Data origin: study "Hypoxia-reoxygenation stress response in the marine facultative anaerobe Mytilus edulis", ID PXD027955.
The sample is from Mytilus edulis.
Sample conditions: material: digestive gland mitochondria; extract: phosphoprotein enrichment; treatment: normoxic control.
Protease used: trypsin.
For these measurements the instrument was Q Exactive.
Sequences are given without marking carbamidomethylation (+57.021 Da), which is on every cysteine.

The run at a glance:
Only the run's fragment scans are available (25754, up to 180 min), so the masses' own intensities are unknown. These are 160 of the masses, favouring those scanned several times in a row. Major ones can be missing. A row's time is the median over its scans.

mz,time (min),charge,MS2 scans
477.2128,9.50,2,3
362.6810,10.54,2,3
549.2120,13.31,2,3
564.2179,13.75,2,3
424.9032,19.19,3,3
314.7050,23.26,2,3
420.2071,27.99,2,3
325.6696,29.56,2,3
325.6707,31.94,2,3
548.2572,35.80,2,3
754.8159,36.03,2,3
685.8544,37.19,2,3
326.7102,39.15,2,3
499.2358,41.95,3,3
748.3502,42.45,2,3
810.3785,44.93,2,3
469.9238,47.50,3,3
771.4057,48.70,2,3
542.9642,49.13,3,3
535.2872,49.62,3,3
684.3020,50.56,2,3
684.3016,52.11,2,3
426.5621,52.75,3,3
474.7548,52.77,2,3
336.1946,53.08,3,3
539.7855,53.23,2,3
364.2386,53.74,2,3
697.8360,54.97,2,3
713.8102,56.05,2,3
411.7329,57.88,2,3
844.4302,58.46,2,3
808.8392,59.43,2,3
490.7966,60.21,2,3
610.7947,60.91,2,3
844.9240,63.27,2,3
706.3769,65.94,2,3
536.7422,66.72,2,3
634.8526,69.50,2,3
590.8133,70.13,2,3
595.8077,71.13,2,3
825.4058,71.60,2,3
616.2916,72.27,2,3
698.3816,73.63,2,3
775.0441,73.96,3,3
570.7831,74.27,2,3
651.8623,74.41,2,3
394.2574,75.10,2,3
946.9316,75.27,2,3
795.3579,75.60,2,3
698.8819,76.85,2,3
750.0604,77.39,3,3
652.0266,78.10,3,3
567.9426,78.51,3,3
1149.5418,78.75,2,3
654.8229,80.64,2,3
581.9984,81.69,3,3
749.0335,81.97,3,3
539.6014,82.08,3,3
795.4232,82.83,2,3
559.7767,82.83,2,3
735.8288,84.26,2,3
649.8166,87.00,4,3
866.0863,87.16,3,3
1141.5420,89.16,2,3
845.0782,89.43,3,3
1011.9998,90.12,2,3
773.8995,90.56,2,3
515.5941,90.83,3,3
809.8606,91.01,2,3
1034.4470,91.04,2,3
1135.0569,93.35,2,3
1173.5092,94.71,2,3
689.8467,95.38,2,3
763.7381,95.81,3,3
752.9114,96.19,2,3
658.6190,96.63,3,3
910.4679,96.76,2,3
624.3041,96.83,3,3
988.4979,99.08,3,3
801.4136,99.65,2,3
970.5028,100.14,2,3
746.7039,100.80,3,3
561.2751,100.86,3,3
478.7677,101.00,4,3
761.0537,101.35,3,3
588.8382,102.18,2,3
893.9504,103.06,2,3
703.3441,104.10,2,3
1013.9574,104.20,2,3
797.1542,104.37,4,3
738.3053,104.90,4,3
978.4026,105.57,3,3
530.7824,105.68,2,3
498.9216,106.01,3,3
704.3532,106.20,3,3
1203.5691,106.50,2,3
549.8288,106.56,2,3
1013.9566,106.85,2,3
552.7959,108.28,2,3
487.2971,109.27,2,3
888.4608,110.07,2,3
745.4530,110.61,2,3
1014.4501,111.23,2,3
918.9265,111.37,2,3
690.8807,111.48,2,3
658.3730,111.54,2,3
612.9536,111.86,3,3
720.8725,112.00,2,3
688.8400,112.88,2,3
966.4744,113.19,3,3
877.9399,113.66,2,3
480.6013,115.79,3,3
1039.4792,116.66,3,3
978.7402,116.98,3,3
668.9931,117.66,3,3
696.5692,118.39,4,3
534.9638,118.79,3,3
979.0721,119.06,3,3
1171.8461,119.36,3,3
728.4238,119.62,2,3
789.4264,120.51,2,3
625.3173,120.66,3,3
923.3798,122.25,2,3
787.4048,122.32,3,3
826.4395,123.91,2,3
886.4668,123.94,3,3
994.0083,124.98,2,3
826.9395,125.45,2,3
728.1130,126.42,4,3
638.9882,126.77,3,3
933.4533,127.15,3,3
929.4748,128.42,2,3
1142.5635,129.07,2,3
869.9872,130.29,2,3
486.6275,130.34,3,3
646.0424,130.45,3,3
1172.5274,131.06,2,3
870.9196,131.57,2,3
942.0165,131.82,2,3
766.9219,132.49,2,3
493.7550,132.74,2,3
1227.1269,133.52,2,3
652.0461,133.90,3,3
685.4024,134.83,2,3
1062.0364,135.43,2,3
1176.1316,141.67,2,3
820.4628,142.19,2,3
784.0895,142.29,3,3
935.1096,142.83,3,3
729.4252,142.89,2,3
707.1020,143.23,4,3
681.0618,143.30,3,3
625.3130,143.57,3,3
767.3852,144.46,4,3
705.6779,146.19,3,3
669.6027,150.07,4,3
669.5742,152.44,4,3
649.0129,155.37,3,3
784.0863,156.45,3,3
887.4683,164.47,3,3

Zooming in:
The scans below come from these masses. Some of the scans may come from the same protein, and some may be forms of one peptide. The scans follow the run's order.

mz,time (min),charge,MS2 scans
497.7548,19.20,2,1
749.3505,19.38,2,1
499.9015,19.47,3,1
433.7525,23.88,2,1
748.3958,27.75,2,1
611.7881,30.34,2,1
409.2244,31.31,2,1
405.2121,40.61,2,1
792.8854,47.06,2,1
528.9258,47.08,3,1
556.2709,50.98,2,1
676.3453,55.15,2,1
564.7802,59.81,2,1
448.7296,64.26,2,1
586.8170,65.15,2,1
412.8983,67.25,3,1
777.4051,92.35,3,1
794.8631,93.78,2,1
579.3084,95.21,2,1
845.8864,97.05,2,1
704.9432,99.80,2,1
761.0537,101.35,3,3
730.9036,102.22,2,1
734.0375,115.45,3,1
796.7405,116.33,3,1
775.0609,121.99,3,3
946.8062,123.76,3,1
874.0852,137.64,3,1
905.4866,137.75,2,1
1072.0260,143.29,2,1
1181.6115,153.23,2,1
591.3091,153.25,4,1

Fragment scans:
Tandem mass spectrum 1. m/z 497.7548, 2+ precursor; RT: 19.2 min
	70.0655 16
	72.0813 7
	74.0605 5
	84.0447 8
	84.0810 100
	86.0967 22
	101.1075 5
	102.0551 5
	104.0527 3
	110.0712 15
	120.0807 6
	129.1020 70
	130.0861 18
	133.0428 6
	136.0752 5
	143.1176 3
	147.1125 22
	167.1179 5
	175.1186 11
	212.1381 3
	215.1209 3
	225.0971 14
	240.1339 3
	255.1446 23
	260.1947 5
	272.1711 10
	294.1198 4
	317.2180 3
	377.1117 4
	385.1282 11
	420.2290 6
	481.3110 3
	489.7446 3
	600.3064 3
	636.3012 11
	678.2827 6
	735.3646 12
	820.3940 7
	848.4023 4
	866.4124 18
Candidate peptides:
* KMVSECLK - 99%
From: non-specific serine/threonine protein kinase (MEDL_63647, A0A8S3V6C4)
Fragment annotation: imm(V) at 72.0813 | imm(E-18) at 84.0447 | imm(K-17) at 84.0810 | imm(L/I) at 86.0967 | a1 at 101.1075 | imm(E) at 102.0551 | imm(M) at 104.0527 | y1-18 at 129.1020 | y1-17 at 130.0861 | imm(C(cam)) at 133.0428 | y1 at 147.1125 | y2 at 260.1947 | int(SEC) at 377.1117 | y3 at 420.2290 | y5 at 636.3012 | y6 at 735.3646 | b7 at 848.4023 | y7 at 866.4124

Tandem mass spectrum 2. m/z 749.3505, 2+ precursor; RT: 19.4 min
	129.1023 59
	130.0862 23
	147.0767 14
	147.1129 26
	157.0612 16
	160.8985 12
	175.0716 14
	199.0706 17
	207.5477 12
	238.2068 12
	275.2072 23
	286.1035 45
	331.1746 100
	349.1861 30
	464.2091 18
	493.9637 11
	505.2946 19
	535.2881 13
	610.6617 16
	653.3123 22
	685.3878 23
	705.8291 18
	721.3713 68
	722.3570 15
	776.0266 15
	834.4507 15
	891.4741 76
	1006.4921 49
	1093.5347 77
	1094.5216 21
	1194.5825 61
Candidate peptides:
* SSETSDGLSETEKK - 99%
From: RNA helicase (MEDL_52177, A0A8S3UBJ2)
Fragment annotation: y1-18 at 129.1023 | y1-17 at 130.0862 | a2 at 147.0767 | y1 at 147.1129 | b2-18 at 157.0612 | b2 at 175.0716 | y2 at 275.2072 | b3-18 at 286.1035 | y4 at 505.2946 | y12-18^2+ at 653.3123 | y13^2+ at 705.8291 | y6 at 721.3713 | y7 at 834.4507 | y8 at 891.4741 | y9 at 1006.4921 | y10 at 1093.5347 | y11 at 1194.5825

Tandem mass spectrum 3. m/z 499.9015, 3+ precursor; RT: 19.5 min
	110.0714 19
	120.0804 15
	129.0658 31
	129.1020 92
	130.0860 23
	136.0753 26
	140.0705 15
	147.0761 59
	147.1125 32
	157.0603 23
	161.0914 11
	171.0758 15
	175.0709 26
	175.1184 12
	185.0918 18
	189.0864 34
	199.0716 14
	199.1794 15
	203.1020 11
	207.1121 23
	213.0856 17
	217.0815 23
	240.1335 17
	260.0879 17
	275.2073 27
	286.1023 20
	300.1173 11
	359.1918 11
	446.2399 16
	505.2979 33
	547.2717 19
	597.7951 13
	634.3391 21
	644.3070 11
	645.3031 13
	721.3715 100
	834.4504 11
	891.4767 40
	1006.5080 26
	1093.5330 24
The same neutral mass as scan 2, in a different charge state and at about the same time. Recurring here: scan 2's y1, y2, y4, y6, y7, y8, y9 and y10.
Candidate peptides:
* SSETSDGLSETEKK - 99%
From: RNA helicase (MEDL_52177, A0A8S3UBJ2)
Fragment annotation: y1-18 at 129.1020 | y1-17 at 130.0860 | a2 at 147.0761 | y1 at 147.1125 | b2-18 at 157.0603 | int(TS-28) at 161.0914 | int(TS-18) at 171.0758 | b2 at 175.0709 | int(TS) at 189.0864 | int(SE-18) at 199.0716 | int(SE) at 217.0815 | int(SDG) at 260.0879 | y2 at 275.2073 | b3-18 at 286.1023 | int(TEK) at 359.1918 | y8^2+ at 446.2399 | y4 at 505.2979 | y10^2+ at 547.2717 | y11^2+ at 597.7951 | y5 at 634.3391 | y6 at 721.3715 | y7 at 834.4504 | y8 at 891.4767 | y9 at 1006.5080 | y10 at 1093.5330

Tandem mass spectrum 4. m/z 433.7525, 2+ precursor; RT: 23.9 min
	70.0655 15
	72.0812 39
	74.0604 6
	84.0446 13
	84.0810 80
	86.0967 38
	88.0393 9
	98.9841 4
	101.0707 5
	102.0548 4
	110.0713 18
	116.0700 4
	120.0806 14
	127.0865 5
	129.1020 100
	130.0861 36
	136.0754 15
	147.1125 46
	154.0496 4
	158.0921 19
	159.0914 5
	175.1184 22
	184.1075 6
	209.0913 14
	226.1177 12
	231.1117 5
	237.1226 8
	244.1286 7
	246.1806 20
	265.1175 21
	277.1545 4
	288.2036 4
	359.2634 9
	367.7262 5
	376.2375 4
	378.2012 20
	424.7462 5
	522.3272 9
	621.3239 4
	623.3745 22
Candidate peptides:
* DKTYLVK - 99%
From: non-specific serine/threonine protein kinase (MEDL_63647, A0A8S3V6C4)
Fragment annotation: imm(V) at 72.0812 | imm(T) at 74.0604 | imm(K-17) at 84.0810 | imm(L/I) at 86.0967 | a1 at 88.0393 | y1-18 at 129.1020 | y1-17 at 130.0861 | imm(Y) at 136.0754 | y1 at 147.1125 | b2-18 at 226.1177 | int(TY-28) at 237.1226 | b2 at 244.1286 | y2 at 246.1806 | int(TY) at 265.1175 | int(YL) at 277.1545 | y3 at 359.2634 | y6-17^2+ at 367.7262 | y6^2+ at 376.2375 | int(TYL) at 378.2012 | prec-18^2+ at 424.7462 | y4 at 522.3272 | b5 at 621.3239 | y5 at 623.3745

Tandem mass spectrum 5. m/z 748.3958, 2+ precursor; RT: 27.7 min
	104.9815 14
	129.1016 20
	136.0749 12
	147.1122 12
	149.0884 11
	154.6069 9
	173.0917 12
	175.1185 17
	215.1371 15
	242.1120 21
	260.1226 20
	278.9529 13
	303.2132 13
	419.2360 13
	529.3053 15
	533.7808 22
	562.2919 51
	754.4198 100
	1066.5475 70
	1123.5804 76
Candidate peptides:
* TASLGPNTPQPEKR - 99%
From: Phosphatase and actin regulator (MEDL_6413, A0A8S3Q2Z7)
Fragment annotation: b2 at 173.0917 | y1 at 175.1185 | b3-18 at 242.1120 | b3 at 260.1226 | y2 at 303.2132 | y7-18^2+ at 419.2360 | y4 at 529.3053 | y9^2+ at 533.7808 | y10^2+ at 562.2919 | y6 at 754.4198 | y9 at 1066.5475 | y10 at 1123.5804

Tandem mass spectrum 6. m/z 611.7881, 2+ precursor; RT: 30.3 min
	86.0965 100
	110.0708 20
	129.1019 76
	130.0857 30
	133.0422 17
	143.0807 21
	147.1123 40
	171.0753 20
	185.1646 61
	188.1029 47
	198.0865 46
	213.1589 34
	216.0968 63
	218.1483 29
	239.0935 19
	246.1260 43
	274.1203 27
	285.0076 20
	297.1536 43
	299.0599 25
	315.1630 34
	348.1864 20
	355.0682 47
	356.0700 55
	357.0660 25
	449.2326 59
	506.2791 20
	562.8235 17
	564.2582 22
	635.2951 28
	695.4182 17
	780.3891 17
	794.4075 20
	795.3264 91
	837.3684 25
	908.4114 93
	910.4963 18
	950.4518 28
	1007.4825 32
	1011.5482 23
Candidate peptides:
* NTVICADTGSGK - 99%
From: RNA helicase (MEDL_52177, A0A8S3UBJ2)
Fragment annotation: imm(L/I) at 86.0965 | y1-18 at 129.1019 | y1-17 at 130.0857 | imm(C(cam)) at 133.0422 | y1 at 147.1123 | int(VI-28) at 185.1646 | a2 at 188.1029 | b2-18 at 198.0865 | int(VI) at 213.1589 | b2 at 216.0968 | y6-17^2+ at 274.1203 | b3-18 at 297.1536 | b3 at 315.1630 | y4 at 348.1864 | y5 at 449.2326 | y6 at 564.2582 | y7 at 635.2951 | y8 at 795.3264 | y9 at 908.4114 | y10 at 1007.4825

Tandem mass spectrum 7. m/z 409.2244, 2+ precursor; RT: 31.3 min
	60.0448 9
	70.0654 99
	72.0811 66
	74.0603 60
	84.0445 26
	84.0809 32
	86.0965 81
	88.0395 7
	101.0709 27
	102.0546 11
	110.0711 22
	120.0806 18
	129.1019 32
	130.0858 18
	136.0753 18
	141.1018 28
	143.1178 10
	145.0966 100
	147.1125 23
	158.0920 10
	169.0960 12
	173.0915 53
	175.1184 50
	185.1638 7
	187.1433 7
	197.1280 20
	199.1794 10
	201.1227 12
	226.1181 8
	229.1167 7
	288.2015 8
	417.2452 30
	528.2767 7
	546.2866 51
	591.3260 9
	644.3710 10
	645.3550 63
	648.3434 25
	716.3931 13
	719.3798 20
Candidate peptides:
* TAVELER - 99%
From: Phosphatase and actin regulator (MEDL_6413, A0A8S3Q2Z7)
Fragment annotation: imm(V) at 72.0811 | a1 at 74.0603 | imm(E-18) at 84.0445 | imm(L/I) at 86.0965 | imm(E) at 102.0546 | a2 at 145.0966 | y1-17 at 158.0920 | b2 at 173.0915 | y1 at 175.1184 | int(VE-28) at 201.1227 | int(VE) at 229.1167 | y3 at 417.2452 | y4-18 at 528.2767 | y4 at 546.2866 | y5 at 645.3550 | y6 at 716.3931

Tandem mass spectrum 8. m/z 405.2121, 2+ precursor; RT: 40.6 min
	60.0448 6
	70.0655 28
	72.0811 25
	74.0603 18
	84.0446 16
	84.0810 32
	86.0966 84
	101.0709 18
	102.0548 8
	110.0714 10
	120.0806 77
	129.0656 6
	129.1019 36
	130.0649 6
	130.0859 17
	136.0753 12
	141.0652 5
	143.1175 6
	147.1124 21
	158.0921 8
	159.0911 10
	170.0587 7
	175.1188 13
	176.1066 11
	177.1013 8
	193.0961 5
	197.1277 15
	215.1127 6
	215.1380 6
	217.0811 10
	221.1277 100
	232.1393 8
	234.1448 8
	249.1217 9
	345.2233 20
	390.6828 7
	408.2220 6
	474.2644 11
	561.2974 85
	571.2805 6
Candidate peptides:
* TFSEIGR - 99%
From: Anion exchange protein (MEDL_56177, A0A8S3UE37)
Fragment annotation: imm(S) at 60.0448 | a1 at 74.0603 | imm(E-18) at 84.0446 | imm(L/I) at 86.0966 | imm(E) at 102.0548 | imm(F) at 120.0806 | y1-17 at 158.0921 | y1 at 175.1188 | y2-17 at 215.1127 | int(SE) at 217.0811 | a2 at 221.1277 | y2 at 232.1393 | b2 at 249.1217 | y3 at 345.2233 | y4 at 474.2644 | y5 at 561.2974

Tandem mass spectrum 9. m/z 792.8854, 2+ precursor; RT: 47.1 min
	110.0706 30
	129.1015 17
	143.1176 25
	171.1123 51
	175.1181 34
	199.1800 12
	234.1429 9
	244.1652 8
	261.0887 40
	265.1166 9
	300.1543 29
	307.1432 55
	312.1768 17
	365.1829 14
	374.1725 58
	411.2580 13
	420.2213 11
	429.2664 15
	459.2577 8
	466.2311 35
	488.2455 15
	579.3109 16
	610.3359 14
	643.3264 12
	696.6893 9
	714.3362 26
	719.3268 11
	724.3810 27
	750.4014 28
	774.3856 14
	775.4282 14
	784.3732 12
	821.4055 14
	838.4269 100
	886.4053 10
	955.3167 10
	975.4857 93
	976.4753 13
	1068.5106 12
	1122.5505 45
Candidate peptides:
* GLEYFHNNGQIHR - 99%
From: non-specific serine/threonine protein kinase (MEDL_63647, A0A8S3V6C4)
Fragment annotation: imm(H) at 110.0706 | a2 at 143.1176 | b2 at 171.1123 | y1 at 175.1181 | b3 at 300.1543 | y2 at 312.1768 | b6^2+ at 374.1725 | y8^2+ at 488.2455 | y5 at 610.3359 | y6 at 724.3810 | prec-17^2+ at 784.3732 | y7-17 at 821.4055 | y7 at 838.4269 | y8 at 975.4857 | y9 at 1122.5505

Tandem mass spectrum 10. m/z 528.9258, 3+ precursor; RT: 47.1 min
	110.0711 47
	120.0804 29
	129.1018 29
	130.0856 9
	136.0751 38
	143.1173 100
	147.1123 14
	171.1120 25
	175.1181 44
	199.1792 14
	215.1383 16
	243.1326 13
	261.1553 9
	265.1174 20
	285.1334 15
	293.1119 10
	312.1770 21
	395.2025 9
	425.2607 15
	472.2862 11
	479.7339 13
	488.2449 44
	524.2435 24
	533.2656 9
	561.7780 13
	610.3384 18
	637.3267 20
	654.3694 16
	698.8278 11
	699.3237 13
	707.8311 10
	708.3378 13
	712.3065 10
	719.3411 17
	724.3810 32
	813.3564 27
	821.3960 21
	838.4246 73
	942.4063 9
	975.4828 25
The same neutral mass as scan 9, at another charge and at about the same time. Shared peaks include that scan's b2, y1, y2, y5, y6, y7, y8 and y8^2+.
Candidate peptides:
* GLEYFHNNGQIHR - 99%
From: non-specific serine/threonine protein kinase (MEDL_63647, A0A8S3V6C4)
Fragment annotation: imm(H) at 110.0711 | imm(F) at 120.0804 | imm(Y) at 136.0751 | a2 at 143.1173 | b2 at 171.1120 | y1 at 175.1181 | int(LE-28) at 215.1383 | int(LE) at 243.1326 | int(EY-28) at 265.1174 | int(FH) at 285.1334 | int(EY) at 293.1119 | y2 at 312.1770 | y3 at 425.2607 | y8-17^2+ at 479.7339 | y8^2+ at 488.2449 | y9^2+ at 561.7780 | y5 at 610.3384 | y11-18^2+ at 698.8278 | y11-17^2+ at 699.3237 | y11^2+ at 707.8311 | y11^2+ 13C at 708.3378 | y6 at 724.3810 | y7-17 at 821.3960 | y7 at 838.4246 | y8 at 975.4828

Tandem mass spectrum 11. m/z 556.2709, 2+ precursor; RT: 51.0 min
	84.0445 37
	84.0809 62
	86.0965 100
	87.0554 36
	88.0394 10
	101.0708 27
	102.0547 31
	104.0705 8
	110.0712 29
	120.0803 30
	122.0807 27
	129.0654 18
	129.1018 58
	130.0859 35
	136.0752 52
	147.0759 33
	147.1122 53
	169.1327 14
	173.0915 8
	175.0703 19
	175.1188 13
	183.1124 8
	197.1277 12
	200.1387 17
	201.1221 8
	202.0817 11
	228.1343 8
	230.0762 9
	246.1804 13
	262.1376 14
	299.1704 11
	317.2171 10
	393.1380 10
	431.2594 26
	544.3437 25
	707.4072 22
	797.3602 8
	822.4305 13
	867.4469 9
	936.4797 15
Candidate peptides:
* SSNDYINAVK picked at isotope +1 - 85%
From: Tyrosine-protein phosphatase non-receptor type 5,Receptor-type tyrosine-protein phosphatase eta (MEDL_3329, A0A8S3PVS8)
Fragment annotation: imm(K-17) at 84.0809 | imm(L/I) at 86.0965 | imm(N) at 87.0554 | imm(D) at 88.0394 | y1-18 at 129.1018 | y1-17 at 130.0859 | imm(Y) at 136.0752 | a2 at 147.0759 | y1 at 147.1122 | b2 at 175.0703 | int(IN-28) at 200.1387 | int(SN) at 202.0817 | int(IN) at 228.1343 | int(ND) at 230.0762 | y2 at 246.1804 | int(INA) at 299.1704 | y3 at 317.2171 | int(NDY) at 393.1380 | y4 at 431.2594 | y5 at 544.3437 | y6 at 707.4072 | y7 at 822.4305 | y8 at 936.4797

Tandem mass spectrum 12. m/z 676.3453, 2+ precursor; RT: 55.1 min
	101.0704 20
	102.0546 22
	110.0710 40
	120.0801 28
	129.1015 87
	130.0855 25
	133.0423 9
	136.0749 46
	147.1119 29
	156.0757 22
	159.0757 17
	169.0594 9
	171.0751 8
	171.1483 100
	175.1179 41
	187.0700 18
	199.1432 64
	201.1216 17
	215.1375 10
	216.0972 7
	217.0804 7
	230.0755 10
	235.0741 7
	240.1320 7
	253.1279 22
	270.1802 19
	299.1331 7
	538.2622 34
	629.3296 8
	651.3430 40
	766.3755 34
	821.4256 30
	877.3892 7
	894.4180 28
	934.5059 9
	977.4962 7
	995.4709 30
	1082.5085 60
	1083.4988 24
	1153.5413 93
Candidate peptides:
* VVASTQDIYAER - 99%
From: Coatomer subunit gamma (MEDL_9905, A0A8S3QIL6)
Fragment annotation: imm(Q) at 101.0704 | imm(E) at 102.0546 | imm(Y) at 136.0749 | int(AS) at 159.0757 | a2 at 171.1483 | y1 at 175.1179 | b2 at 199.1432 | b3 at 270.1802 | y4 at 538.2622 | y5 at 651.3430 | y6 at 766.3755 | y7-17 at 877.3892 | y7 at 894.4180 | b9 at 977.4962 | y8 at 995.4709 | y9 at 1082.5085 | y10 at 1153.5413

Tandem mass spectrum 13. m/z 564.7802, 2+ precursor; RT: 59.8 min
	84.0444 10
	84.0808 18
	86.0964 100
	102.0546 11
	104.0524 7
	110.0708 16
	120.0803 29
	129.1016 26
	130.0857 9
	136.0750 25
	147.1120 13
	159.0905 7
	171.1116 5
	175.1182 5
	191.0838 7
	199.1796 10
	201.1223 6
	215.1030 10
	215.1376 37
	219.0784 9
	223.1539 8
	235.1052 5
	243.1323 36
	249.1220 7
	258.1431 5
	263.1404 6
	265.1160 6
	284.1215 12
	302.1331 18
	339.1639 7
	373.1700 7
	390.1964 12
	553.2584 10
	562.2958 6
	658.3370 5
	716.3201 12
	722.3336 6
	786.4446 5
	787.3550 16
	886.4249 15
Candidate peptides:
* LEVAYYNEK - 99%
From: VPS13A_C (MEDL_35130, A0A8S3SSJ1)
Fragment annotation: imm(E-18) at 84.0444 | imm(K-17) at 84.0808 | imm(L/I) at 86.0964 | imm(E) at 102.0546 | y1-18 at 129.1016 | y1-17 at 130.0857 | imm(Y) at 136.0750 | y1 at 147.1120 | int(VA) at 171.1116 | a2 at 215.1376 | int(AY) at 235.1052 | b2 at 243.1323 | y2-18 at 258.1431 | y3-17 at 373.1700 | y3 at 390.1964 | y4 at 553.2584 | y5 at 716.3201 | y6 at 787.3550 | y7 at 886.4249

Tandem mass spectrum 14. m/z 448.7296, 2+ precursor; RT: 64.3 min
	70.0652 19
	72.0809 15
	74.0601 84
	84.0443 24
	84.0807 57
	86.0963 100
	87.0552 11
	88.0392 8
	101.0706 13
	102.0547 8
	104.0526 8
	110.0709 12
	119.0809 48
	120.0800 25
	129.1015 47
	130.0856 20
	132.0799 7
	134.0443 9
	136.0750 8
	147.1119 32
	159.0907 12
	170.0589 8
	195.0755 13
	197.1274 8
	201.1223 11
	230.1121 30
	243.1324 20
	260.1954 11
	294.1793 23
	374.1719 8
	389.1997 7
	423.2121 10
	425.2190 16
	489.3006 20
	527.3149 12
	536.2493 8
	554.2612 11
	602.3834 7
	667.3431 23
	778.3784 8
Candidate peptides:
* TQLEMFK - 99%
From: NDUFA10 (MEDL_625, A0A8S3PP27)
Fragment annotation: a1 at 74.0601 | imm(E-18) at 84.0443 | imm(K-17) at 84.0807 | imm(L/I) at 86.0963 | imm(Q) at 101.0706 | imm(E) at 102.0547 | imm(M) at 104.0526 | imm(F) at 120.0800 | y1-18 at 129.1015 | y1-17 at 130.0856 | y1 at 147.1119 | b2 at 230.1121 | int(LE) at 243.1324 | y2 at 294.1793 | int(LEM) at 374.1719 | y6-18^2+ at 389.1997 | y3 at 425.2190 | y4-18 at 536.2493 | y4 at 554.2612 | y5 at 667.3431 | y6-17 at 778.3784

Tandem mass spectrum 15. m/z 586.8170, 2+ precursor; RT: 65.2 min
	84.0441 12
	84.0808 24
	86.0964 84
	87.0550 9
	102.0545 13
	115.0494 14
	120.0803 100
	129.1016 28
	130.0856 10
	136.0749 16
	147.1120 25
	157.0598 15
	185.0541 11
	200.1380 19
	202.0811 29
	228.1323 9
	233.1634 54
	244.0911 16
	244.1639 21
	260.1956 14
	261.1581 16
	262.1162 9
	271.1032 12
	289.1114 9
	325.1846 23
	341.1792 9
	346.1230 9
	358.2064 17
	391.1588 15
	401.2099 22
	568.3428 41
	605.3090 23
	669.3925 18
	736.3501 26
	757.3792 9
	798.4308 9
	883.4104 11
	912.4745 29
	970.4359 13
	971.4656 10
Candidate peptides:
* LFNETPINPK - 99%
From: Coatomer subunit gamma (MEDL_9905, A0A8S3QIL6)
Fragment annotation: imm(E-18) at 84.0441 | imm(K-17) at 84.0808 | imm(L/I) at 86.0964 | imm(N) at 87.0550 | imm(E) at 102.0545 | imm(F) at 120.0803 | y1-18 at 129.1016 | y1-17 at 130.0856 | y1 at 147.1120 | int(IN-28) at 200.1380 | int(IN) at 228.1323 | a2 at 233.1634 | int(NE) at 244.0911 | y2 at 244.1639 | b2 at 261.1581 | int(FN) at 262.1162 | int(PIN) at 325.1846 | y3-17 at 341.1792 | y3 at 358.2064 | int(FNE) at 391.1588 | y5 at 568.3428 | y6 at 669.3925 | y7 at 798.4308 | y8 at 912.4745

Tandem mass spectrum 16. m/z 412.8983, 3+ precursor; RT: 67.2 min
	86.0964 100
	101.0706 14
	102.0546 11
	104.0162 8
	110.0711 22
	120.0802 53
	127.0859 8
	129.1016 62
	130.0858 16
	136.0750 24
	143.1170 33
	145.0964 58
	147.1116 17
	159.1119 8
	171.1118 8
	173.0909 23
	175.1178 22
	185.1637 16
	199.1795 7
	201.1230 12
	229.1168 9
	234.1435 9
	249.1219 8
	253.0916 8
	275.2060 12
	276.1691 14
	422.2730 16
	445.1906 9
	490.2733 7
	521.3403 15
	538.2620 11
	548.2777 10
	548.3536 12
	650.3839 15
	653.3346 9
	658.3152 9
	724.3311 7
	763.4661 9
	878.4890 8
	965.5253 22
Candidate peptides:
* TAVSDIEVFKK - 99%
From: protein-synthesizing GTPase (MEDL_13751, A0A8S3R1R2)
Fragment annotation: imm(L/I) at 86.0964 | imm(E) at 102.0546 | imm(F) at 120.0802 | y1-18 at 129.1016 | y1-17 at 130.0858 | int(AV-28) at 143.1170 | a2 at 145.0964 | y1 at 147.1116 | int(AV) at 171.1118 | b2 at 173.0909 | int(DI-28) at 201.1230 | int(DI) at 229.1168 | y2 at 275.2060 | int(FK) at 276.1691 | y3 at 422.2730 | int(SDIE) at 445.1906 | y4 at 521.3403 | y5 at 650.3839 | y6 at 763.4661 | y7 at 878.4890 | y8 at 965.5253

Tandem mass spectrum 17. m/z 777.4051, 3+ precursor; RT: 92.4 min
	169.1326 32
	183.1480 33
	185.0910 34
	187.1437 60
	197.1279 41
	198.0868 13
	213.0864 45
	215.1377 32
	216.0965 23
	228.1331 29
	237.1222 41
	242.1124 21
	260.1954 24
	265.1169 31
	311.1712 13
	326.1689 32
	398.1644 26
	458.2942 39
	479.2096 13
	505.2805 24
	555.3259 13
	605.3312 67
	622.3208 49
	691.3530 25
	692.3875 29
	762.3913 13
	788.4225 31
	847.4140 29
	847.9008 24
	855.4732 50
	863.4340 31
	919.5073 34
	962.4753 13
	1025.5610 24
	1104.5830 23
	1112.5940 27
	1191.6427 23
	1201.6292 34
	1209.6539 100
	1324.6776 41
Candidate peptides:
* LGGTAEITYVDPSGLTAQHGLTK picked at isotope +1 - 90%
From: PH domain-containing protein (MEDL_19088, A0A8S3R9X6)
Fragment annotation: int(GGT-18) at 198.0868 | int(GGT) at 216.0965 | b3 at 228.1331 | int(PSG) at 242.1124 | b4-18 at 311.1712 | int(TYVD) at 479.2096 | y5 at 555.3259 | y12^2+ at 605.3312 | y8 at 855.4732 | y10 at 1025.5610 | y11 at 1112.5940 | y12-18 at 1191.6427 | y12 at 1209.6539 | y13 at 1324.6776

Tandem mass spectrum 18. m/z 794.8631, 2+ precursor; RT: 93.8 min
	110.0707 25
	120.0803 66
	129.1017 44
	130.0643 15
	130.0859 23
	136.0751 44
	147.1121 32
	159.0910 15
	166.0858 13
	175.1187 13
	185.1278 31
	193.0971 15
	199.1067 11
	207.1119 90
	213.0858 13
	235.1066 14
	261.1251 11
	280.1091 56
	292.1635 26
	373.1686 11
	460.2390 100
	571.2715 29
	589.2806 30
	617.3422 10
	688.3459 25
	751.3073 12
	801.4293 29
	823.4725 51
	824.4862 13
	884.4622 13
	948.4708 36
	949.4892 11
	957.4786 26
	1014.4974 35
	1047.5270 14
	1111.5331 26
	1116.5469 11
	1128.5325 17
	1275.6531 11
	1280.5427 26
Candidate peptides:
* SFGDAYM[Oxidation]LVEPSEK - 99%
From: VPS13A_C (MEDL_35130, A0A8S3SSJ1)
Fragment annotation: imm(F) at 120.0803 | y1-18 at 129.1017 | y1-17 at 130.0859 | imm(Y) at 136.0751 | y1 at 147.1121 | a2 at 207.1119 | b2 at 235.1066 | int(M[Oxidation]L) at 261.1251 | y4 at 460.2390 | y5-18 at 571.2715 | y5 at 589.2806 | y6 at 688.3459 | y7 at 801.4293 | y8 at 948.4708 | y9-64 at 1047.5270 | y9 at 1111.5331

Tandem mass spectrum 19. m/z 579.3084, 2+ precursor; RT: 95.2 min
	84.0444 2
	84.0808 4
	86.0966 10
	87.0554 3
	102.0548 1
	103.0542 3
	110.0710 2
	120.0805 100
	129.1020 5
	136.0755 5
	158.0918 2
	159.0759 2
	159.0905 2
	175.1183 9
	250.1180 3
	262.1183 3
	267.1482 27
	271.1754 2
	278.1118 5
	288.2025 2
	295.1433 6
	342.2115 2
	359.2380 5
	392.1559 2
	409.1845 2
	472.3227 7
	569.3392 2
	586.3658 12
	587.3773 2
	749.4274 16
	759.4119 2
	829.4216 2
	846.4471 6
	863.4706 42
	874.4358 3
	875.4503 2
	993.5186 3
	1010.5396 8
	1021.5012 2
Candidate peptides:
* FFNYNLALR - 99%
From: NDUFA10 (MEDL_625, A0A8S3PP27)
Fragment annotation: imm(L/I) at 86.0966 | imm(N) at 87.0554 | imm(F) at 120.0805 | imm(Y) at 136.0755 | y1-17 at 158.0918 | y1 at 175.1183 | int(NY-28) at 250.1180 | int(FN) at 262.1183 | a2 at 267.1482 | y2-17 at 271.1754 | int(NY) at 278.1118 | y2 at 288.2025 | b2 at 295.1433 | y3-17 at 342.2115 | y3 at 359.2380 | b3-17 at 392.1559 | b3 at 409.1845 | y4 at 472.3227 | y5-17 at 569.3392 | y5 at 586.3658 | y6 at 749.4274 | y7-17 at 846.4471 | y7 at 863.4706 | y8-17 at 993.5186 | y8 at 1010.5396

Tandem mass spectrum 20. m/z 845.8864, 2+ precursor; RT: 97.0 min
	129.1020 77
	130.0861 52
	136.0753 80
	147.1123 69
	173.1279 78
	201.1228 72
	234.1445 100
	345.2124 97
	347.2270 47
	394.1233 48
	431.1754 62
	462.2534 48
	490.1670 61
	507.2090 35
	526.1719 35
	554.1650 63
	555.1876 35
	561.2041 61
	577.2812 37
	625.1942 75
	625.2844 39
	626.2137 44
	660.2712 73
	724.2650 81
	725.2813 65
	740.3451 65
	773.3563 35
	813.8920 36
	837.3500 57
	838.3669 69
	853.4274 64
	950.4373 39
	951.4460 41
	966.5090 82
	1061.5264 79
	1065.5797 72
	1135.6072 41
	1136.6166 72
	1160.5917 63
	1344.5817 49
Candidate peptides:
* QISSFM[Oxidation]NEISDEFK - 60%
From: Coatomer subunit gamma (MEDL_9905, A0A8S3QIL6), if the peptide is right
Fragment annotation: y1-18 at 129.1020 | y1-17 at 130.0861 | y1 at 147.1123 | y5 at 625.2844 | y13-17^2+ at 773.3563 | y11-18 at 1344.5817

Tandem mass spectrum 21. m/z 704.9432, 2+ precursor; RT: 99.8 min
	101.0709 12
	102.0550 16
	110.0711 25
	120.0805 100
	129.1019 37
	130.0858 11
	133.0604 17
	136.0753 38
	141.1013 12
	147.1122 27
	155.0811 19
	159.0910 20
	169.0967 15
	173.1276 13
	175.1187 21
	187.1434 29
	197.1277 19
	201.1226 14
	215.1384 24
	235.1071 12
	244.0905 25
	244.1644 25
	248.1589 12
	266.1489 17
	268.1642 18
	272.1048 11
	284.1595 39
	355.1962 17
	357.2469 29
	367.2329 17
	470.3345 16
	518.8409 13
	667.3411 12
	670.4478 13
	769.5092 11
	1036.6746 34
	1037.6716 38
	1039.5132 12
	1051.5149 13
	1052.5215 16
Candidate peptides:
* ITSAPGLVTVLPLK - 99%
From: PH domain-containing protein (MEDL_19088, A0A8S3R9X6)
Fragment annotation: y1-18 at 129.1019 | y1-17 at 130.0858 | y1 at 147.1122 | a2 at 187.1434 | b2-18 at 197.1277 | b2 at 215.1384 | int(PGL) at 268.1642 | b3-18 at 284.1595 | b4-18 at 355.1962 | y3 at 357.2469 | int(PGLV) at 367.2329 | y4 at 470.3345 | y10^2+ at 518.8409 | y6 at 670.4478 | y7 at 769.5092 | y10 at 1036.6746 | y10 13C at 1037.6716

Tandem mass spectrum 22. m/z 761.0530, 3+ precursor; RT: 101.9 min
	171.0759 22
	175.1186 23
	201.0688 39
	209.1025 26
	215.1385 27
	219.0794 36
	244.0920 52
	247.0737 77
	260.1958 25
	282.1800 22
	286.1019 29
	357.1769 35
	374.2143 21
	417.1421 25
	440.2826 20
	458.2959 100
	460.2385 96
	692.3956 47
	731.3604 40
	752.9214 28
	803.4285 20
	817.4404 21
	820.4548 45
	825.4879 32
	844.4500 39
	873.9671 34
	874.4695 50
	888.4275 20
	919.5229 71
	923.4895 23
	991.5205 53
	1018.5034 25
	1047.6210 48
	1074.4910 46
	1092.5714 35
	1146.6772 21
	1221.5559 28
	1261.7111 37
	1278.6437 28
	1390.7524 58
Candidate peptides: unidentified

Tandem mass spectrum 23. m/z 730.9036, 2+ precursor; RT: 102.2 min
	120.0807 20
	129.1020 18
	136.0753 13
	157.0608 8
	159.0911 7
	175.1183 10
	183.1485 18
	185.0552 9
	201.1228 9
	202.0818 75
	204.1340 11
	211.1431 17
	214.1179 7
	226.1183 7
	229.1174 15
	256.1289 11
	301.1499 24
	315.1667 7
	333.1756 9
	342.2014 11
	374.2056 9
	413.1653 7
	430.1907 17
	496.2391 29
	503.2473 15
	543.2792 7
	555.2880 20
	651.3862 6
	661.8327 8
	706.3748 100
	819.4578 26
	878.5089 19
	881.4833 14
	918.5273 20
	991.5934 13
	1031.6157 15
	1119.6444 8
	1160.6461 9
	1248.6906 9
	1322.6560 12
Candidate peptides:
* SNVEIVIPIYEGK - 99%
From: VPS13A_C (MEDL_35130, A0A8S3SSJ1)
Fragment annotation: y1-18 at 129.1020 | imm(Y) at 136.0753 | int(IP-28) at 183.1485 | b2-17 at 185.0552 | int(VE-28) at 201.1228 | b2 at 202.0818 | y2 at 204.1340 | int(IP) at 211.1431 | int(NV) at 214.1179 | int(VE) at 229.1174 | b3 at 301.1499 | y3-18 at 315.1667 | y3 at 333.1756 | int(VEI) at 342.2014 | int(PIY) at 374.2056 | b4-17 at 413.1653 | b4 at 430.1907 | y4 at 496.2391 | int(PIYE) at 503.2473 | b5 at 543.2792 | y6 at 706.3748 | y7 at 819.4578 | y8 at 918.5273 | y9 at 1031.6157 | y10 at 1160.6461

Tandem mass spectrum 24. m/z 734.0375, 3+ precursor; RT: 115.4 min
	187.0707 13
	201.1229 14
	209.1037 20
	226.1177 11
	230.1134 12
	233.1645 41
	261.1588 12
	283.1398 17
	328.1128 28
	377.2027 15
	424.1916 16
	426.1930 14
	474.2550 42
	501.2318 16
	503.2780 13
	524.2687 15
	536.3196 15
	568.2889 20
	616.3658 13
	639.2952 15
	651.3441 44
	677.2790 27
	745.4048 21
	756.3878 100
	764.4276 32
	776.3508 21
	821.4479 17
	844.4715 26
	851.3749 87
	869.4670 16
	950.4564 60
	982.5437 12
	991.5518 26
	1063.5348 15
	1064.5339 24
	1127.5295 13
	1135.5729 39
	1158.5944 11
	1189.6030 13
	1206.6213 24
Candidate peptides:
* M[Oxidation]EDTAIVAATQALIPGQPETK - 90%
From: VPS13A_C (MEDL_35130, A0A8S3SSJ1)
Fragment annotation: int(PGQ) at 283.1398 | b3-64 at 328.1128 | y3 at 377.2027 | y4 at 474.2550 | b6 at 677.2790 | y7 at 756.3878 | b7 at 776.3508 | y8 at 869.4670

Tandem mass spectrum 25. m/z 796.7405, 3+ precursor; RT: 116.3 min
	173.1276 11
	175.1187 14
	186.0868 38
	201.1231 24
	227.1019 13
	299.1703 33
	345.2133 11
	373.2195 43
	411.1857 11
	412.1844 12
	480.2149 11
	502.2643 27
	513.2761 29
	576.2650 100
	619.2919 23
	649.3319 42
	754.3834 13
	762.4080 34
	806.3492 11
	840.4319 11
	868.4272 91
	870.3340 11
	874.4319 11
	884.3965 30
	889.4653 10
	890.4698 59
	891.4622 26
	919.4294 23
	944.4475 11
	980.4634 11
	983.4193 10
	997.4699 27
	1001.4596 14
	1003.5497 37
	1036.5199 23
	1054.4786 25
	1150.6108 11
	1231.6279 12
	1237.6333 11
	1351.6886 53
Candidate peptides:
* SRPTAPGSNPANSFLQLFEPTR picked at isotope +1 - 98%
From: PH domain-containing protein (MEDL_19088, A0A8S3R9X6)
Fragment annotation: y1 at 175.1187 | int(AN) at 186.0868 | int(EP) at 227.1019 | y3 at 373.2195 | y4 at 502.2643 | b5 at 513.2761 | b13^2+ at 619.2919 | y5 at 649.3319 | b8 at 754.3834 | y6 at 762.4080 | a9 at 840.4319 | b9 at 868.4272 | y7 at 890.4698 | y8 at 1003.5497 | b11 at 1036.5199 | y9 at 1150.6108 | y10 at 1237.6333 | y11 at 1351.6886

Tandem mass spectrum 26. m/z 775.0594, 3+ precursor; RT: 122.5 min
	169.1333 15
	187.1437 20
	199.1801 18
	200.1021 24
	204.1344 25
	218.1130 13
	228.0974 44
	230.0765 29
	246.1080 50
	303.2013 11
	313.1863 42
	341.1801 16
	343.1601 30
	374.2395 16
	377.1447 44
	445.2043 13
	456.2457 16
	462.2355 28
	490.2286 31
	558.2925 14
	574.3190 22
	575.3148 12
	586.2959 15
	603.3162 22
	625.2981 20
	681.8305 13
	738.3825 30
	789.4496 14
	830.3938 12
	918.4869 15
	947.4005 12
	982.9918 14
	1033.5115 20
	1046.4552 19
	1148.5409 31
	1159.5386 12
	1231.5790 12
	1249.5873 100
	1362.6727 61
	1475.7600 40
Candidate peptides: none found

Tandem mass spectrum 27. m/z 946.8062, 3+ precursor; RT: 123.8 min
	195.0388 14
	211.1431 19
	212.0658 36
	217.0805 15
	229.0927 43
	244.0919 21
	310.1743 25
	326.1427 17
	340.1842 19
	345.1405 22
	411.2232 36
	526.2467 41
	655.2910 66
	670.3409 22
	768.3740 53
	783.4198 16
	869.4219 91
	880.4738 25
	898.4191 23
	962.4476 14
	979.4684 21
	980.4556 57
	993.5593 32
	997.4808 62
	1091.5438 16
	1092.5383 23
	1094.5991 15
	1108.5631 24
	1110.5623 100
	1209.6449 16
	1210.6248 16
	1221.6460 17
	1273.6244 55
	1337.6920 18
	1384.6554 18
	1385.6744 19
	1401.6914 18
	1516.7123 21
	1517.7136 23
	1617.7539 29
Candidate peptides:
* NNPIEKDSPLLTDQYLQTIEDTYK - 99%
From: NDUFA10 (MEDL_625, A0A8S3PP27)
Fragment annotation: int(PI) at 211.1431 | b2-17 at 212.0658 | int(TD) at 217.0805 | b2 at 229.0927 | int(DQ) at 244.0919 | y2 at 310.1743 | b3 at 326.1427 | int(PIE) at 340.1842 | int(TDQ) at 345.1405 | y3 at 411.2232 | y4 at 526.2467 | y5 at 655.2910 | int(PIEKDS) at 670.3409 | y6 at 768.3740 | y7 at 869.4219 | b8 at 898.4191 | y8-18 at 979.4684 | y8-17 at 980.4556 | y8 at 997.4808 | b10-17 at 1091.5438 | y9-18 at 1092.5383 | b10 at 1108.5631 | y9 at 1110.5623 | b11 at 1221.6460 | y10 at 1273.6244 | y11-17 at 1384.6554 | y11 at 1401.6914 | y12 at 1516.7123 | y12 13C at 1517.7136 | y13 at 1617.7539

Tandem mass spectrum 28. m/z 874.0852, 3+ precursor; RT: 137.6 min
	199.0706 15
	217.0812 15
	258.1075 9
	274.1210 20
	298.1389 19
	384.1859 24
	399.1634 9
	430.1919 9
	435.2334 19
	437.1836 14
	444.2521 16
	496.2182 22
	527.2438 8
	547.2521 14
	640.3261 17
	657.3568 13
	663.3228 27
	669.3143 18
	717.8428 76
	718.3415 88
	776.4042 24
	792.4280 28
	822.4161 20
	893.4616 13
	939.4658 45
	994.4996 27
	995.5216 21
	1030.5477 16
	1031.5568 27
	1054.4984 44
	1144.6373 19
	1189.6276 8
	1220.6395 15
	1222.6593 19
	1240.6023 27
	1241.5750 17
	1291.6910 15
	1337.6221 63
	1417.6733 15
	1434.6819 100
Candidate peptides:
* DTVNPLPASQYPPWDYINNPYR - 99%
From: NDUFA10 (MEDL_625, A0A8S3PP27)
Fragment annotation: b2-18 at 199.0706 | b2 at 217.0812 | b3-18 at 298.1389 | int(PASQ) at 384.1859 | int(PWD) at 399.1634 | b4 at 430.1919 | y3 at 435.2334 | int(PPWD) at 496.2182 | b5 at 527.2438 | int(PASQY) at 547.2521 | b6 at 640.3261 | y5 at 663.3228 | y10^2+ at 669.3143 | y11^2+ at 717.8428 | y11^2+ 13C at 718.3415 | y6 at 776.4042 | y7 at 939.4658 | y8 at 1054.4984 | y10 at 1337.6221 | y11 at 1434.6819

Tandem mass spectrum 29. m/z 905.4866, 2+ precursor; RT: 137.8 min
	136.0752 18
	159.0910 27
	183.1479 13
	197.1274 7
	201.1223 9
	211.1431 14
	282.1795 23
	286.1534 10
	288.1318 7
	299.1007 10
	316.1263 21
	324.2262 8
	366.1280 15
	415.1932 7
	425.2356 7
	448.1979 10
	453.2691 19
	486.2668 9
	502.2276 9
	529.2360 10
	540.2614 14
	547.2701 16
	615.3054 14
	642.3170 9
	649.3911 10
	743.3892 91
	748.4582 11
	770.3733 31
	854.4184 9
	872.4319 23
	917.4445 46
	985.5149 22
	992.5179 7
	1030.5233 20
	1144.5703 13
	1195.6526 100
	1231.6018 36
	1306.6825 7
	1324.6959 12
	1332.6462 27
Candidate peptides:
* LSVWEPLLEPVVEDGK - 99%
From: VPS13A_C (MEDL_35130, A0A8S3SSJ1)
Fragment annotation: imm(W) at 159.0910 | int(PL-28) at 183.1479 | int(PV) at 197.1274 | b2 at 201.1223 | int(PL) at 211.1431 | b3-18 at 282.1795 | int(VW) at 286.1534 | int(WE-28) at 288.1318 | int(WE) at 316.1263 | int(PLL) at 324.2262 | int(VWE) at 415.1932 | int(EPVV) at 425.2356 | y4 at 448.1979 | int(EPLL) at 453.2691 | b4 at 486.2668 | int(SVWE) at 502.2276 | int(PVVED) at 540.2614 | y5 at 547.2701 | b5 at 615.3054 | int(PLLEPV) at 649.3911 | y7 at 743.3892 | y8-18 at 854.4184 | y8 at 872.4319 | y9 at 985.5149 | y11 at 1195.6526 | y12-18 at 1306.6825 | y12 at 1324.6959

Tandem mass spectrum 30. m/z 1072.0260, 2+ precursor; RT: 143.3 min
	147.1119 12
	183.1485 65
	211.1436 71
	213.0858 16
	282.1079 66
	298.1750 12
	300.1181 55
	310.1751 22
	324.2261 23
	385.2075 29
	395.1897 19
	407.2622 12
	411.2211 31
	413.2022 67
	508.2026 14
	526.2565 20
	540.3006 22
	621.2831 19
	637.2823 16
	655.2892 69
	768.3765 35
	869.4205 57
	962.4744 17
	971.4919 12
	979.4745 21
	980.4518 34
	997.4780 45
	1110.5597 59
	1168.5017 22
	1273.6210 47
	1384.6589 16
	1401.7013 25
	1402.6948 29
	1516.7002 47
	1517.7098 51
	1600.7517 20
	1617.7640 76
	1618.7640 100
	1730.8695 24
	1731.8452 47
Against scan 27, the neutral mass is about 695.36 Da lighter. Shared peaks include scan 27's y6, y7, y8, y9, y10, y11, y12 and y13. Shifted by that mass: scan 27's b10 to 413.2022 (b4 here).
Candidate peptides:
* DSPLLTDQYLQTIEDTYK - 98%
From: NDUFA10 (MEDL_625, A0A8S3PP27)
Fragment annotation: y1 at 147.1119 | int(PL-28) at 183.1485 | int(PL) at 211.1436 | b3-18 at 282.1079 | int(SPL) at 298.1750 | b3 at 300.1181 | y2 at 310.1751 | int(PLL) at 324.2261 | a4 at 385.2075 | b4-18 at 395.1897 | y3 at 411.2211 | b4 at 413.2022 | int(TDQY) at 508.2026 | y4 at 526.2565 | int(PLLTD) at 540.3006 | y5-18 at 637.2823 | y5 at 655.2892 | y6 at 768.3765 | y7 at 869.4205 | y16-17^2+ at 962.4744 | y8-18 at 979.4745 | y8-17 at 980.4518 | y8 at 997.4780 | y9 at 1110.5597 | y10 at 1273.6210 | y11-17 at 1384.6589 | y11 at 1401.7013 | y11 13C at 1402.6948 | y12 at 1516.7002 | y12 13C at 1517.7098 | b14-17 at 1600.7517 | y13 at 1617.7640 | y13 13C at 1618.7640

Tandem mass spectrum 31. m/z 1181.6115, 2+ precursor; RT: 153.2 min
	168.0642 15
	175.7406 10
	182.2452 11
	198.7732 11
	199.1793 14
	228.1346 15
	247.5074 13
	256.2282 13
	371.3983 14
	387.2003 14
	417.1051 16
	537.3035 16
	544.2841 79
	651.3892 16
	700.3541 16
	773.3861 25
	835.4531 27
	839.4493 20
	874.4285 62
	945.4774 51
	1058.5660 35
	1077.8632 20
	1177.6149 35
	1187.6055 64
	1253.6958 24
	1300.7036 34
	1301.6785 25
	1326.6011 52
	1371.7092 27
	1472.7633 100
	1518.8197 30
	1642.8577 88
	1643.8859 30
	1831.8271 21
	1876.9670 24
Candidate peptides:
* ADIWSFGITAIELATGTAPYHK - 99%
From: non-specific serine/threonine protein kinase (MEDL_63647, A0A8S3V6C4)
Fragment annotation: int(IWS) at 387.2003 | y4 at 544.2841 | y7 at 773.3861 | y8 at 874.4285 | y9 at 945.4774 | y10 at 1058.5660 | y11 at 1187.6055 | y12 at 1300.7036 | y13 at 1371.7092 | y14 at 1472.7633 | y16 at 1642.8577 | y18 at 1876.9670

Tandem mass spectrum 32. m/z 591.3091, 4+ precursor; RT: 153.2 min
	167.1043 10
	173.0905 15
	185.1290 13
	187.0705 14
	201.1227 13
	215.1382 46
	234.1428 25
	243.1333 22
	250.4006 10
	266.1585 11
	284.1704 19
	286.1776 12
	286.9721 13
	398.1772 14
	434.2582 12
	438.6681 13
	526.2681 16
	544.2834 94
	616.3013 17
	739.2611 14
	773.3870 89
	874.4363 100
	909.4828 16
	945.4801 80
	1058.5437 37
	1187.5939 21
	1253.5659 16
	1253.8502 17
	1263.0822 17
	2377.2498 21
Same neutral mass as scan 31, in a different charge state and at about the same time. The peaks in common include scan 31's y4, y7, y8, y9, y10 and y11.
Candidate peptides:
* ADIWSFGITAIELATGTAPYHK - 90%
From: non-specific serine/threonine protein kinase (MEDL_63647, A0A8S3V6C4)
Fragment annotation: int(TA) at 173.0905 | int(AI) at 185.1290 | b2 at 187.0705 | int(IT) at 215.1382 | int(IE) at 243.1333 | y2-18 at 266.1585 | y2 at 284.1704 | int(PYH) at 398.1772 | y4 at 544.2834 | y7 at 773.3870 | y8 at 874.4363 | y9 at 945.4801 | y10 at 1058.5437 | y11 at 1187.5939

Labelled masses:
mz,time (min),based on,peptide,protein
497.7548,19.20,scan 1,KMVSECLK,non-specific serine/threonine protein kinase (A0A8S3V6C4)
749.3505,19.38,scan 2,SSETSDGLSETEKK,RNA helicase (A0A8S3UBJ2)
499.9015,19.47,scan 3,SSETSDGLSETEKK,RNA helicase (A0A8S3UBJ2)
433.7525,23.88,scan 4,DKTYLVK,non-specific serine/threonine protein kinase (A0A8S3V6C4)
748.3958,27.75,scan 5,TASLGPNTPQPEKR,Phosphatase and actin regulator (A0A8S3Q2Z7)
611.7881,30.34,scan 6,NTVICADTGSGK,RNA helicase (A0A8S3UBJ2)
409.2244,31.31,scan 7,TAVELER,Phosphatase and actin regulator (A0A8S3Q2Z7)
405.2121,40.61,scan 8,TFSEIGR,Anion exchange protein (A0A8S3UE37)
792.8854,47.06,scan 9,GLEYFHNNGQIHR,non-specific serine/threonine protein kinase (A0A8S3V6C4)
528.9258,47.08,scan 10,GLEYFHNNGQIHR,non-specific serine/threonine protein kinase (A0A8S3V6C4)
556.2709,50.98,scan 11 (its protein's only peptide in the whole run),SSNDYINAVK picked at isotope +1,"Tyrosine-protein phosphatase non-receptor type 5,Receptor-type tyrosine-protein phosphatase eta (A0A8S3PVS8) (rests on one peptide)"
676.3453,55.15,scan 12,VVASTQDIYAER,Coatomer subunit gamma (A0A8S3QIL6)
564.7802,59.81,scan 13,LEVAYYNEK,VPS13A_C (A0A8S3SSJ1)
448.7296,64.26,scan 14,TQLEMFK,NDUFA10 (A0A8S3PP27)
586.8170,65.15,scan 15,LFNETPINPK,Coatomer subunit gamma (A0A8S3QIL6)
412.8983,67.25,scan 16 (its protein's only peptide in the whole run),TAVSDIEVFKK,protein-synthesizing GTPase (A0A8S3R1R2) (rests on one peptide)
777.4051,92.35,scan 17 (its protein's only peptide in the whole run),LGGTAEITYVDPSGLTAQHGLTK picked at isotope +1,PH domain-containing protein (A0A8S3R9X6) (rests on one peptide)
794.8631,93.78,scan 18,SFGDAYM[Oxidation]LVEPSEK,VPS13A_C (A0A8S3SSJ1)
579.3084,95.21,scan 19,FFNYNLALR,NDUFA10 (A0A8S3PP27)
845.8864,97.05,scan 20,QISSFM[Oxidation]NEISDEFK (uncertain),"Coatomer subunit gamma (A0A8S3QIL6), if the peptide is right"
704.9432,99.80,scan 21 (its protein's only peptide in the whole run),ITSAPGLVTVLPLK,PH domain-containing protein (A0A8S3R9X6) (rests on one peptide)
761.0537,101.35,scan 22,no label,-
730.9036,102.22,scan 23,SNVEIVIPIYEGK,VPS13A_C (A0A8S3SSJ1)
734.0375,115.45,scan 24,M[Oxidation]EDTAIVAATQALIPGQPETK,VPS13A_C (A0A8S3SSJ1)
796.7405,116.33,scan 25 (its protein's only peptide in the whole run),SRPTAPGSNPANSFLQLFEPTR picked at isotope +1,PH domain-containing protein (A0A8S3R9X6) (rests on one peptide)
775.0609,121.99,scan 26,no label,-
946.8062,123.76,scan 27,NNPIEKDSPLLTDQYLQTIEDTYK,NDUFA10 (A0A8S3PP27)
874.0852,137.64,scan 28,DTVNPLPASQYPPWDYINNPYR,NDUFA10 (A0A8S3PP27)
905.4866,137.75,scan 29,LSVWEPLLEPVVEDGK,VPS13A_C (A0A8S3SSJ1)
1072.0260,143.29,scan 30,DSPLLTDQYLQTIEDTYK,NDUFA10 (A0A8S3PP27)
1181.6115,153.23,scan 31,ADIWSFGITAIELATGTAPYHK,non-specific serine/threonine protein kinase (A0A8S3V6C4)
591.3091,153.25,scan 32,ADIWSFGITAIELATGTAPYHK,non-specific serine/threonine protein kinase (A0A8S3V6C4)

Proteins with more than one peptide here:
- Scans 1, 4, 9, 10, 31 and 32: 4 peptides of non-specific serine/threonine protein kinase (MEDL_63647, A0A8S3V6C4). These scans cover residues 94-106, 169-190, 227-234 and 257-263 of its 421 residues.
- Scans 2, 3 and 6: 2 peptides of RNA helicase (MEDL_52177, A0A8S3UBJ2). These scans cover residues 699-710 and 1100-1113 of its 1367 residues.
- Scans 5 and 7: 2 peptides of Phosphatase and actin regulator (MEDL_6413, A0A8S3Q2Z7). These scans cover residues 59-72 and 99-105 of its 603 residues.
- Scans 12 and 15: 2 peptides of Coatomer subunit gamma (MEDL_9905, A0A8S3QIL6). These scans cover residues 33-42 and 605-616 of its 874 residues. Scan 20 may belong here too.
- Scans 13, 18, 23, 24 and 29: 5 peptides of VPS13A_C (MEDL_35130, A0A8S3SSJ1). These scans cover residues 257-277, 1153-1177, 1241-1254 and 1523-1535 of its 2539 residues.
- Scans 14, 19, 27, 28 and 30: 5 peptides of NDUFA10 (MEDL_625, A0A8S3PP27). These scans cover residues 42-63, 159-165, 168-176 and 249-272 of its 336 residues.
- Scans 17, 21 and 25: 3 peptides of PH domain-containing protein (MEDL_19088, A0A8S3R9X6). These scans cover residues 13-34, 923-936 and 1051-1073 of its 1152 residues.